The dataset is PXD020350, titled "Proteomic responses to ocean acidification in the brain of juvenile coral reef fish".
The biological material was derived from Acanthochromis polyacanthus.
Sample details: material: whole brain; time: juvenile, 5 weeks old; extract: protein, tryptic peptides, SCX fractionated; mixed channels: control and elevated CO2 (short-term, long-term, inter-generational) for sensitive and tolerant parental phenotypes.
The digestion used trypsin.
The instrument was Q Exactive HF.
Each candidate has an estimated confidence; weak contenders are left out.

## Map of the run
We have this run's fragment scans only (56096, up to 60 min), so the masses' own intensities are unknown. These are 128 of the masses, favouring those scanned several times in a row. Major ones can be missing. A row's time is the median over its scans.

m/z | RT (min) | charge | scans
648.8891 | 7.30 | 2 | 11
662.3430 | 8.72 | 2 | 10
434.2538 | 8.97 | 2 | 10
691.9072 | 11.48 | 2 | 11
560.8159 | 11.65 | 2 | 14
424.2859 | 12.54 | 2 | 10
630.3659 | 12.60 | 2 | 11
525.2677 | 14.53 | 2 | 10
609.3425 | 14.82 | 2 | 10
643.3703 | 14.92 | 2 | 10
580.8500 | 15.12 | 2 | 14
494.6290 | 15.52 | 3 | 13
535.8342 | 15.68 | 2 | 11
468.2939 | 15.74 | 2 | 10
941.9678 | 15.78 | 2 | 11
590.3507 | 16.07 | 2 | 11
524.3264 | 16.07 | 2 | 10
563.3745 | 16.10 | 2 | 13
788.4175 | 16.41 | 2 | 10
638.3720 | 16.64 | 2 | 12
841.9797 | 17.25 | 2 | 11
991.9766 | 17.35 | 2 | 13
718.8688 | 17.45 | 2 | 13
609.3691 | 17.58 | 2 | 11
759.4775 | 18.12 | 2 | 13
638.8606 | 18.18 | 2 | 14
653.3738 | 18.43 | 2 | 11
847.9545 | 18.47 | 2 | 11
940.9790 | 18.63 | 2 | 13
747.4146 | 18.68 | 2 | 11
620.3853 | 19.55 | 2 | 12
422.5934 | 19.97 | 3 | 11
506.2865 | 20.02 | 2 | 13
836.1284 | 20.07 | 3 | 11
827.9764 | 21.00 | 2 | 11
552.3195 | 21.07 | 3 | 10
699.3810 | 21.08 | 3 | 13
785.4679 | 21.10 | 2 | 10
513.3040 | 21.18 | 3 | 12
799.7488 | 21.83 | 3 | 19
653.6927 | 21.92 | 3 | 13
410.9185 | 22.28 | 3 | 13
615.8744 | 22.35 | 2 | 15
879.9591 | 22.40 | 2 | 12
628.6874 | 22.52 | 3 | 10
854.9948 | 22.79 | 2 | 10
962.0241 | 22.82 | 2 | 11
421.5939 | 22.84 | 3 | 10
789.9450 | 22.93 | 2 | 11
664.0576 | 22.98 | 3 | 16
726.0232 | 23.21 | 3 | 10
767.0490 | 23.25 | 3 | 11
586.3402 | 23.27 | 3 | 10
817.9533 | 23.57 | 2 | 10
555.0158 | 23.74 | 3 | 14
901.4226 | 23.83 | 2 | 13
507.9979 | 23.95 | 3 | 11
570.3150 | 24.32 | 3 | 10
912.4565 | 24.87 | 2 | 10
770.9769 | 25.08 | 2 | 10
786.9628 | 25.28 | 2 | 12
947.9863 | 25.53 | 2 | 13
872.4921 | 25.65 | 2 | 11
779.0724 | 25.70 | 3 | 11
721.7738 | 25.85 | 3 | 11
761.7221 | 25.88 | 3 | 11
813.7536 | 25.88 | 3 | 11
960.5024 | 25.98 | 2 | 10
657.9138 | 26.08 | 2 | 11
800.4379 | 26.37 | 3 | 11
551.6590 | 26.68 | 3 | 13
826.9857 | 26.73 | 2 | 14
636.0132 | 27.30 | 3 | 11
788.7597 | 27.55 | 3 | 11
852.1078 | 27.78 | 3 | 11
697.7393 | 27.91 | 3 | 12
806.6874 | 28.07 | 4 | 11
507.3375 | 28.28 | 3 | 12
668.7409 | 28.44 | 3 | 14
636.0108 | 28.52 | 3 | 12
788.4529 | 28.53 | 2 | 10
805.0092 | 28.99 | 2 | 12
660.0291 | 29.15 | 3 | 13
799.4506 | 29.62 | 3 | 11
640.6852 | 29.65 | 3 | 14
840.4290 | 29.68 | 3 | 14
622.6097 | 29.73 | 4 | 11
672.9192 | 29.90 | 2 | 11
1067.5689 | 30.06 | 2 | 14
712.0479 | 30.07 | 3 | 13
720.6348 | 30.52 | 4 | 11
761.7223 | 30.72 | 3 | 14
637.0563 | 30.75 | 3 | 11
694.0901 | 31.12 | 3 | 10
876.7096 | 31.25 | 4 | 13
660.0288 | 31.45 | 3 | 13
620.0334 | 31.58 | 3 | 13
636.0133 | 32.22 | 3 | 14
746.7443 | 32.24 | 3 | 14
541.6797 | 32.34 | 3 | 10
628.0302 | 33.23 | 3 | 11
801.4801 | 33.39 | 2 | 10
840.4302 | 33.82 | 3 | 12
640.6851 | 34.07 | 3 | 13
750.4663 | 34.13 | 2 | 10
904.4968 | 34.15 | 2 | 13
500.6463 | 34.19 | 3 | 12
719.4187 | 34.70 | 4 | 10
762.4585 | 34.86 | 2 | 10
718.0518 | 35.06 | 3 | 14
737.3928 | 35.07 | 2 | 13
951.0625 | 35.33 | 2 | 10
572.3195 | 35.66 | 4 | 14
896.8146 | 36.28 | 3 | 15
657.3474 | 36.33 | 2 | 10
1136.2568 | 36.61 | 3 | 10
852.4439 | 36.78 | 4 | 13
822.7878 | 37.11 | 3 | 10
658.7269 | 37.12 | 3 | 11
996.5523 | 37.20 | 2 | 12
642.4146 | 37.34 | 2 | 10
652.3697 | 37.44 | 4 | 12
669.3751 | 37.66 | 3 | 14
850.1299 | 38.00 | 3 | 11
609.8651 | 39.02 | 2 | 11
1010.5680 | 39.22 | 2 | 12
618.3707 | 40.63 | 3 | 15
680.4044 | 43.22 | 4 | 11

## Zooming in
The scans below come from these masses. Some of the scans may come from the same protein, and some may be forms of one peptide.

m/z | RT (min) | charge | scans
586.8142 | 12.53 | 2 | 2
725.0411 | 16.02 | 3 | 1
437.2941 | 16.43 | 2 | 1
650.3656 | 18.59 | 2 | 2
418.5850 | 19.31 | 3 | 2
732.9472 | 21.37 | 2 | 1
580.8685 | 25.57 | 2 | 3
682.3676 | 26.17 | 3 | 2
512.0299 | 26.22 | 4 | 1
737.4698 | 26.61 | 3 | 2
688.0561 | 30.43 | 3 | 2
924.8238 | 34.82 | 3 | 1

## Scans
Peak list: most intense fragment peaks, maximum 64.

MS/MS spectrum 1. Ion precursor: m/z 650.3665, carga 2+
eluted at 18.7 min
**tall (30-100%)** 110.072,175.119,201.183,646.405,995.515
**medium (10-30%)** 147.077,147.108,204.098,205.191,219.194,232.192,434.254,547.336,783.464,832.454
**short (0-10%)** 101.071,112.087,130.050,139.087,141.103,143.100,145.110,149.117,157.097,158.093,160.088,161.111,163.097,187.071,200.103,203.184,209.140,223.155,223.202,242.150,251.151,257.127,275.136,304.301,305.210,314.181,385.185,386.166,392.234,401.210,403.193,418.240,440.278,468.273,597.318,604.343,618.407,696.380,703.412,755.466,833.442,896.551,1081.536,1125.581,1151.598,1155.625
Match: (itraq8)-YEVSVSGVR, fair, 75%
Annotation: 112.087 [immonium R-NH3], 158.093 [y1-NH3], 175.119 [y1], 305.210 [tag ion], 314.181 [y3-NH3], 401.210 [y4-NH3], 418.240 [y4], 440.278 [a1], 468.273 [b1], 597.318 [b2], 604.343 [y6], 696.380 [b3], 703.412 [y7], 832.454 [y8]

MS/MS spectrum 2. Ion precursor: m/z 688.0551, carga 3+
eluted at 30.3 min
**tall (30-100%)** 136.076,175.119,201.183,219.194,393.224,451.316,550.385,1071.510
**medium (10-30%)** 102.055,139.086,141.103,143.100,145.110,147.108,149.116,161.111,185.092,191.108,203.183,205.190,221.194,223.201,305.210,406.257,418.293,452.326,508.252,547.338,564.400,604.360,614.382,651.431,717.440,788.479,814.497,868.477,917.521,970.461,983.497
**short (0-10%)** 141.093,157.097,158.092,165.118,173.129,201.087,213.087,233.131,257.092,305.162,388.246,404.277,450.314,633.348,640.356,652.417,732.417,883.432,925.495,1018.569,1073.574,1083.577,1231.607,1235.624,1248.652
Match: (itraq8)-LEGLAETTEYTVK(itraq8), firm, 99%
Annotation: 102.055 [immonium E], 136.076 [immonium Y], 305.210 [tag ion], 418.293 [b1], 451.316 [y1], 547.338 [b2], 550.385 [y2], 604.360 [b3], 651.431 [y3], 717.440 [b4], 788.479 [b5], 814.497 [y4], 917.521 [b6], 1018.569 [b7], 1248.652 [b9]
Probably mixed in: (itraq8)-TSFLDDAFR [z=2] - 175.119 [y1], 393.224 [y3], 508.252 [y4], 640.356 [b3], 883.432 [y7], 970.461 [y8], 983.497 [b6]

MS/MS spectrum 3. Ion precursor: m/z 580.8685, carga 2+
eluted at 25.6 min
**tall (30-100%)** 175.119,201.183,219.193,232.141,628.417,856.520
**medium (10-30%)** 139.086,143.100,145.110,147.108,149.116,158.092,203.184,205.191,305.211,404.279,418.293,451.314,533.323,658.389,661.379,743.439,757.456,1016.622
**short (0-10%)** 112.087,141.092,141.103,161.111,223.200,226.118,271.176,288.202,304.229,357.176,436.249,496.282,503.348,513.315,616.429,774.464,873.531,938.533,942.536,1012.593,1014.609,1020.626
Match: (itraq8)-IDQIVLR, firm, 99%
Annotation: 112.087 [immonium R-NH3], 158.092 [y1-NH3], 175.119 [y1], 271.176 [y2-NH3], 288.202 [y2], 305.211 [tag ion], 357.176 [int DQI], 418.293 [b1], 533.323 [b2], 628.417 [y5], 661.379 [b3], 743.439 [y6], 774.464 [b4], 873.531 [b5]

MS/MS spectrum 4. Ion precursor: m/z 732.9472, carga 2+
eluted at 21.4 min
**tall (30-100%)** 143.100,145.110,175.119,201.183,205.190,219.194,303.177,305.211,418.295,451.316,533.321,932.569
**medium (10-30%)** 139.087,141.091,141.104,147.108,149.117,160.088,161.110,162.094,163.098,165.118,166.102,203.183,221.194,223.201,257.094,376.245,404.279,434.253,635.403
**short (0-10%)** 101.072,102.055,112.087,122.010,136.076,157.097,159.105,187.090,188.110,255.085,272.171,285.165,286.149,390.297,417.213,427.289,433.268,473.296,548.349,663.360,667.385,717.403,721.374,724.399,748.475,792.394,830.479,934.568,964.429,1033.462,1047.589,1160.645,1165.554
Match: (itraq8)-LDPSLPSK(itraq8), good, 95%
Annotation: 305.211 [tag ion], 390.297 [a1], 418.295 [b1], 451.316 [y1], 533.321 [b2], 635.403 [y3], 717.403 [b4], 748.475 [y4], 830.479 [b5], 932.569 [y6], 1047.589 [y7]

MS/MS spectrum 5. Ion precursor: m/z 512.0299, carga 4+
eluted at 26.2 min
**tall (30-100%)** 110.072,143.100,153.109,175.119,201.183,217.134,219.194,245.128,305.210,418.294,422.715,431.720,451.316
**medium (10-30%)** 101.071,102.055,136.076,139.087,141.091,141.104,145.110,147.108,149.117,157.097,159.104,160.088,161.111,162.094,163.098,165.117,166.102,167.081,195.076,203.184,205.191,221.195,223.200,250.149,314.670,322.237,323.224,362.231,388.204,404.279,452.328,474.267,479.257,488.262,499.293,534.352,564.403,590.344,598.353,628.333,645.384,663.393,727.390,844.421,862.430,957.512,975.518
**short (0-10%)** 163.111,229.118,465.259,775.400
Match: (itraq8)-GHEFSIPFVEM(ox)K(itraq8), firm, 99%
Annotation: 102.055 [immonium E], 110.072 [immonium H], 250.149 [b2^2+], 305.210 [tag ion], 314.670 [b3^2+], 362.231 [b1], 388.204 [b4^2+], 422.715 [b5-H2O^2+], 431.720 [b5^2+], 451.316 [y1], 479.257 [b6-H2O^2+], 488.262 [b6^2+], 499.293 [b2], 534.352 [y2-CH4SO], 598.353 [y2], 628.333 [b3], 663.393 [y3-CH4SO], 727.390 [y3], 775.400 [b4], 844.421 [b5-H2O], 862.430 [b5], 957.512 [b6-H2O], 975.518 [b6]

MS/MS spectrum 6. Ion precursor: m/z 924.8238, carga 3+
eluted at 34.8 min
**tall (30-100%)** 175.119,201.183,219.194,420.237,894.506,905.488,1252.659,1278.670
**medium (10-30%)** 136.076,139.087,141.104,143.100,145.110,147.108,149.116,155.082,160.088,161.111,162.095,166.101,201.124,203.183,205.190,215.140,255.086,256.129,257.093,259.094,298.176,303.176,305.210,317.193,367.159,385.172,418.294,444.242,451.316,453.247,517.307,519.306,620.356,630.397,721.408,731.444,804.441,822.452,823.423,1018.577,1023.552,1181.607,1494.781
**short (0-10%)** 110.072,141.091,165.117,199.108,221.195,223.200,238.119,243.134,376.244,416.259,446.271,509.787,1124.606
Match: (itraq8)-DVTTTTLTDLEPGTEYTITVAAR, firm, 99%
Annotation: 136.076 [immonium Y], 155.082 [int PG], 175.119 [y1], 201.124 [int VT], 215.140 [int TL], 238.119 [int PGT-H2O], 243.134 [int LE], 256.129 [int PGT], 317.193 [y3], 385.172 [int EPGT], 416.259 [y4], 420.237 [b1], 517.307 [y5], 519.306 [b2], 620.356 [b3], 630.397 [y6], 721.408 [b4], 731.444 [y7], 804.441 [b5-H2O], 822.452 [b5], 894.506 [y8], 905.488 [b6-H2O], 1018.577 [b7-H2O], 1023.552 [y9], 1124.606 [y10], 1181.607 [y11], 1252.659 [b9], 1278.670 [y12], 1494.781 [b11]

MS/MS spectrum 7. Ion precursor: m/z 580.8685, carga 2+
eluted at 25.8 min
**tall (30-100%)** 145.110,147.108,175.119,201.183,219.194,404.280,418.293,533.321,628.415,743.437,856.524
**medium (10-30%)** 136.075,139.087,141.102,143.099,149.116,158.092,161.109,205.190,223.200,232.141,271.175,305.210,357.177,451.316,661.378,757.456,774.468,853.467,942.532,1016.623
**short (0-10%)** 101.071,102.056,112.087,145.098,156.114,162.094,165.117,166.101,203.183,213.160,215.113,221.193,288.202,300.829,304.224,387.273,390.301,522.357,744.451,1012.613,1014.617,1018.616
Same precursor as scan 3 and at about the same time. Recurring here: that scan's b1, b2, b3, b4, y1, y2, y5 and y6.
Match: (itraq8)-IDQIVLR, firm, 99%
Annotation: 101.071 [immonium Q], 112.087 [immonium R-NH3], 158.092 [y1-NH3], 175.119 [y1], 213.160 [int IV], 271.175 [y2-NH3], 288.202 [y2], 305.210 [tag ion], 357.177 [int DQI], 387.273 [y3], 390.301 [a1], 418.293 [b1], 533.321 [b2], 628.415 [y5], 661.378 [b3], 743.437 [y6], 774.468 [b4], 856.524 [b5-NH3]

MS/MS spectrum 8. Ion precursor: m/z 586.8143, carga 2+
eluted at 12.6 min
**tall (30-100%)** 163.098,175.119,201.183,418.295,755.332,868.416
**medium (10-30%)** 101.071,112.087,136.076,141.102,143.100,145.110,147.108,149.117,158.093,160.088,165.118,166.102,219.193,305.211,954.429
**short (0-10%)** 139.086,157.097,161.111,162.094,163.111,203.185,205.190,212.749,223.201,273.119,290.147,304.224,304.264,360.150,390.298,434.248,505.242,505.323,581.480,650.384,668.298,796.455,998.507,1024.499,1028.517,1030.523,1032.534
Match: (itraq8)-LSYQSDR, firm, 99%
Annotation: 101.071 [immonium Q], 112.087 [immonium R-NH3], 136.076 [immonium Y], 158.093 [y1-NH3], 175.119 [y1], 273.119 [y2-NH3], 290.147 [y2], 305.211 [tag ion], 360.150 [y3-NH3], 390.298 [a1], 418.295 [b1], 505.242 [y4], 505.323 [b2], 650.384 [b3-H2O], 668.298 [y5], 755.332 [y6], 796.455 [b4], 998.507 [b6]

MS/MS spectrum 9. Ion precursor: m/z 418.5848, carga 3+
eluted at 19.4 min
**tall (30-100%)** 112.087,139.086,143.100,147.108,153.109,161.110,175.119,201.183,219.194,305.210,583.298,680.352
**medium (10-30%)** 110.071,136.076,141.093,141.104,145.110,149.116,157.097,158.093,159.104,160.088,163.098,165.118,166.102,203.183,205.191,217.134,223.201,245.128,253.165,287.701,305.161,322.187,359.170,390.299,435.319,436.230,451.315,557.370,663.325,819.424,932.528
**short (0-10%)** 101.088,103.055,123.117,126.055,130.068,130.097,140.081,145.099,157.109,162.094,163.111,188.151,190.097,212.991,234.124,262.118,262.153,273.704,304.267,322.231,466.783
Match: (itraq8)-IRPFNFR, firm, 99%
Annotation: 112.087 [immonium R-NH3], 157.109 [y1-H2O], 158.093 [y1-NH3], 175.119 [y1], 287.701 [b2^2+], 305.161 [y2-NH3], 305.210 [tag ion], 322.187 [y2], 359.170 [int PFN], 390.299 [a1], 436.230 [y3], 466.783 [b5^2+], 557.370 [b2-NH3], 583.298 [y4], 663.325 [y5-NH3], 680.352 [y5], 819.424 [y6-NH3]

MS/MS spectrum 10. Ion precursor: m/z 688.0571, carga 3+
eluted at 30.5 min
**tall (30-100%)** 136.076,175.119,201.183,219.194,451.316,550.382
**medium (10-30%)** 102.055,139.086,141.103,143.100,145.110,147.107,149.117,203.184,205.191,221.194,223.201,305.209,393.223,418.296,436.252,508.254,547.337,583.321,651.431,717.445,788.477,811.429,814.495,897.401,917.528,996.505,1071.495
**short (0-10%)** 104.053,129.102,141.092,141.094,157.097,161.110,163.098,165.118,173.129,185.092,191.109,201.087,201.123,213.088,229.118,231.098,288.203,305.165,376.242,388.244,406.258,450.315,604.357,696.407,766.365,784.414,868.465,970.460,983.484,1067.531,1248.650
Same precursor as scan 2 and at about the same time. The peaks in common include scan 2's b4, b5, b6, b9, y1, y2, y3 and y4.
Match: (itraq8)-LEGLAETTEYTVK(itraq8), firm, 99%
Annotation: 102.055 [immonium E], 136.076 [immonium Y], 305.209 [tag ion], 418.296 [b1], 451.316 [y1], 547.337 [b2], 550.382 [y2], 604.357 [b3], 651.431 [y3], 717.445 [b4], 788.477 [b5], 814.495 [y4], 917.528 [b6], 1248.650 [b9]

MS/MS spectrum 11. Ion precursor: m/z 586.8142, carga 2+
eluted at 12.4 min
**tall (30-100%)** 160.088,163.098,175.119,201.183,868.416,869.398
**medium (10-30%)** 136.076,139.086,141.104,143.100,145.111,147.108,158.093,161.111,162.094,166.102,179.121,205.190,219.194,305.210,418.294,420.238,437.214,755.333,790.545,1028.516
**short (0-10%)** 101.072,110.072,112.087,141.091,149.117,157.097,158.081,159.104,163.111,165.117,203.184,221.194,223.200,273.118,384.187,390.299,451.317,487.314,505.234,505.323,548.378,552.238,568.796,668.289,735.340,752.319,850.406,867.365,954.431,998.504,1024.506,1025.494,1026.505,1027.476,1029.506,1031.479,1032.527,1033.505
Same precursor as scan 8 and at about the same time. Recurring here: scan 8's b1, b2, b6, y1, y4, y5 and y6.
Match: (itraq8)-LSYQSDR, firm, 99%
Annotation: 101.072 [immonium Q], 112.087 [immonium R-NH3], 136.076 [immonium Y], 158.093 [y1-NH3], 175.119 [y1], 273.118 [y2-NH3], 305.210 [tag ion], 390.299 [a1], 418.294 [b1], 487.314 [b2-H2O], 505.234 [y4], 505.323 [b2], 668.289 [y5], 755.333 [y6], 998.504 [b6]

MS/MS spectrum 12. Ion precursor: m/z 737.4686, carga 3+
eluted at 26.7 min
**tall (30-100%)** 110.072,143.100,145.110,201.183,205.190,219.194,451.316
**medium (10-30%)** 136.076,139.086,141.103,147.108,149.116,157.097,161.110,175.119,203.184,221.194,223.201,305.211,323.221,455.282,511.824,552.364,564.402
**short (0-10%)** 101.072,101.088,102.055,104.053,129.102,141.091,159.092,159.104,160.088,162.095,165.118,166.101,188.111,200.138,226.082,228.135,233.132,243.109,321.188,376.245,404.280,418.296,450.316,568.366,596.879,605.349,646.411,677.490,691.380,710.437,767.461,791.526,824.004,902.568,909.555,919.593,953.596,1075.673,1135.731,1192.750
Match: (itraq8)-QEALK(itraq8)QLNLLK(itraq8), tentative, 40%
Annotation: 101.072 [immonium Q], 102.055 [immonium E], 305.211 [tag ion], 451.316 [y1], 564.402 [y2], 605.349 [a3], 677.490 [y3], 710.437 [b7^2+], 767.461 [b8^2+], 791.526 [y4], 824.004 [b9^2+]

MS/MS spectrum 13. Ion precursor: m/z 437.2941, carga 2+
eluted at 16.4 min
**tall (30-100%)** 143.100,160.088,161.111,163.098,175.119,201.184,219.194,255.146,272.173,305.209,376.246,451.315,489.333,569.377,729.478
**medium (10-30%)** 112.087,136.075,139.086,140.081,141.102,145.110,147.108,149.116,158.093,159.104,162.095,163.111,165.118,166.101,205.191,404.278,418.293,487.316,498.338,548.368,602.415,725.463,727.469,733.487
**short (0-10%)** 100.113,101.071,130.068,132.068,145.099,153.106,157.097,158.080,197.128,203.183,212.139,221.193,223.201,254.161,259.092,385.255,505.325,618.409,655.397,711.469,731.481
Match: unassigned

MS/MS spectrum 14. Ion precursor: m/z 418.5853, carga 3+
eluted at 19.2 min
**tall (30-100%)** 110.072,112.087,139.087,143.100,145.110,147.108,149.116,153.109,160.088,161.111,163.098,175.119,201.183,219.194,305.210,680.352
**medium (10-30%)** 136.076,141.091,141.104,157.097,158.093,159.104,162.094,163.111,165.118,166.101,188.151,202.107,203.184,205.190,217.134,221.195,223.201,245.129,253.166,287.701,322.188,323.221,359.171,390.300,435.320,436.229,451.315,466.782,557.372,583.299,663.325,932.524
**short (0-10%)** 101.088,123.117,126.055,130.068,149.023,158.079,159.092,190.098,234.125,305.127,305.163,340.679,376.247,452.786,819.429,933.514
Same precursor as scan 9 and at about the same time. The peaks in common include scan 9's b2^2+, b5^2+, y1, y2, y3, y4 and y5.
Match: (itraq8)-IRPFNFR, firm, 99%
Annotation: 112.087 [immonium R-NH3], 158.093 [y1-NH3], 175.119 [y1], 287.701 [b2^2+], 305.163 [y2-NH3], 305.210 [tag ion], 322.188 [y2], 340.679 [y5^2+], 359.171 [int PFN], 390.300 [a1], 436.229 [y3], 466.782 [b5^2+], 557.372 [b2-NH3], 583.299 [y4], 663.325 [y5-NH3], 680.352 [y5], 819.429 [y6-NH3]

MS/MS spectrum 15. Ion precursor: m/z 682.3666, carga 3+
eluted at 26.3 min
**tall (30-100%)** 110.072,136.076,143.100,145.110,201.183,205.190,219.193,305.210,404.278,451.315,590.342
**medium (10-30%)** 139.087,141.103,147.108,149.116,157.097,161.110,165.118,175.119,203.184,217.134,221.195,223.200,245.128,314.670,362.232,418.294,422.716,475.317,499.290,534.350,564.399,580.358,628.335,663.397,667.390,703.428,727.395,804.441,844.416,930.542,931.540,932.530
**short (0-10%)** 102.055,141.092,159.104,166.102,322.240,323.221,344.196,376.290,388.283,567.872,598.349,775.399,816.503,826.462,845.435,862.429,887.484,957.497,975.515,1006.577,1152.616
Same neutral mass as scan 5, in a different charge state and at about the same time. Recurring here: that scan's b3, b3^2+, b4, b5, b6, y1, y2 and y3.
Match: (itraq8)-GHEFSIPFVEM(ox)K(itraq8), firm, 99%
Annotation: 102.055 [immonium E], 110.072 [immonium H], 305.210 [tag ion], 314.670 [b3^2+], 344.196 [int PFV], 362.232 [b1], 422.716 [b5-H2O^2+], 451.315 [y1], 499.290 [b2], 534.350 [y2-CH4SO], 598.349 [y2], 628.335 [b3], 663.397 [y3-CH4SO], 727.395 [y3], 775.399 [b4], 826.462 [y4], 844.416 [b5-H2O], 862.429 [b5], 957.497 [b6-H2O], 975.515 [b6], 1006.577 [y6-CH4SO]
Probably mixed in: (itraq8)-VADLLNYM(ox)HSK(itraq8)E [z=3] - 475.317 [b2], 580.358 [y2], 590.342 [b3], 667.390 [y3], 703.428 [b4], 804.441 [y4], 816.503 [b5]

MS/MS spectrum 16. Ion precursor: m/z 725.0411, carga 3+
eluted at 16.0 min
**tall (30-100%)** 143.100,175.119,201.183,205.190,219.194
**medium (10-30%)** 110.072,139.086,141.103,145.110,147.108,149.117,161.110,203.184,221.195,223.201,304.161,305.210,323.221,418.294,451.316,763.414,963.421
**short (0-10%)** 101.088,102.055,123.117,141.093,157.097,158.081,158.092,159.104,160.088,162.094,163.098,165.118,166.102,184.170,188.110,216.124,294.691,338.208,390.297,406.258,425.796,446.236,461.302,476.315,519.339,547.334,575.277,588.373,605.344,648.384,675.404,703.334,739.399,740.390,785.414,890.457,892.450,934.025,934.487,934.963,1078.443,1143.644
Match: unknown

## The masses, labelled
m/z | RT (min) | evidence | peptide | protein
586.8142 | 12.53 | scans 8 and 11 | (itraq8)-LSYQSDR | Tenascin R (restrictin, janusin) (A0A3Q1F1R6)
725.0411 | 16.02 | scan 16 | no label | -
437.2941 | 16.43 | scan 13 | no label | -
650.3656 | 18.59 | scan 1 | (itraq8)-YEVSVSGVR (uncertain) | Tenascin R (restrictin, janusin) (A0A3Q1F1R6), if the peptide is right
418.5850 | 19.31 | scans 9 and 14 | (itraq8)-IRPFNFR | Tenascin R (restrictin, janusin) (A0A3Q1F1R6)
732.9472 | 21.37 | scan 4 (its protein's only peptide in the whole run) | (itraq8)-LDPSLPSK(itraq8) | Si:dkey-4e7.3 (A0A3Q1FZC5) (rests on one peptide)
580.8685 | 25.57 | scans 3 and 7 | (itraq8)-IDQIVLR | Tenascin R (restrictin, janusin) (A0A3Q1F1R6)
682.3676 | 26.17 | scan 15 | (itraq8)-GHEFSIPFVEM(ox)K(itraq8) | Tenascin R (restrictin, janusin) (A0A3Q1F1R6)
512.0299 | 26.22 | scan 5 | (itraq8)-GHEFSIPFVEM(ox)K(itraq8) | Tenascin R (restrictin, janusin) (A0A3Q1F1R6)
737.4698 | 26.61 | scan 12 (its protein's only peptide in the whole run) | (itraq8)-QEALK(itraq8)QLNLLK(itraq8) (only a guess) | Coiled-coil domain containing 102A (A0A3Q1GT25), if the peptide is right (rests on one peptide)
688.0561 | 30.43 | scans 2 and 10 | (itraq8)-LEGLAETTEYTVK(itraq8) | Tenascin R (restrictin, janusin) (A0A3Q1F1R6)
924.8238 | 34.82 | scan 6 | (itraq8)-DVTTTTLTDLEPGTEYTITVAAR | Tenascin R (restrictin, janusin) (A0A3Q1F1R6)

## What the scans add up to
- Scans 2, 3, 5, 6, 7, 8, 9, 10, 11, 14 and 15: 6 peptides of Tenascin R (restrictin, janusin) (A0A3Q1F1R6). These scans cover residues 613-619, 823-845, 983-989, 1182-1194 and 1414-1432 of its 1444 residues. Scan 1 may belong here too.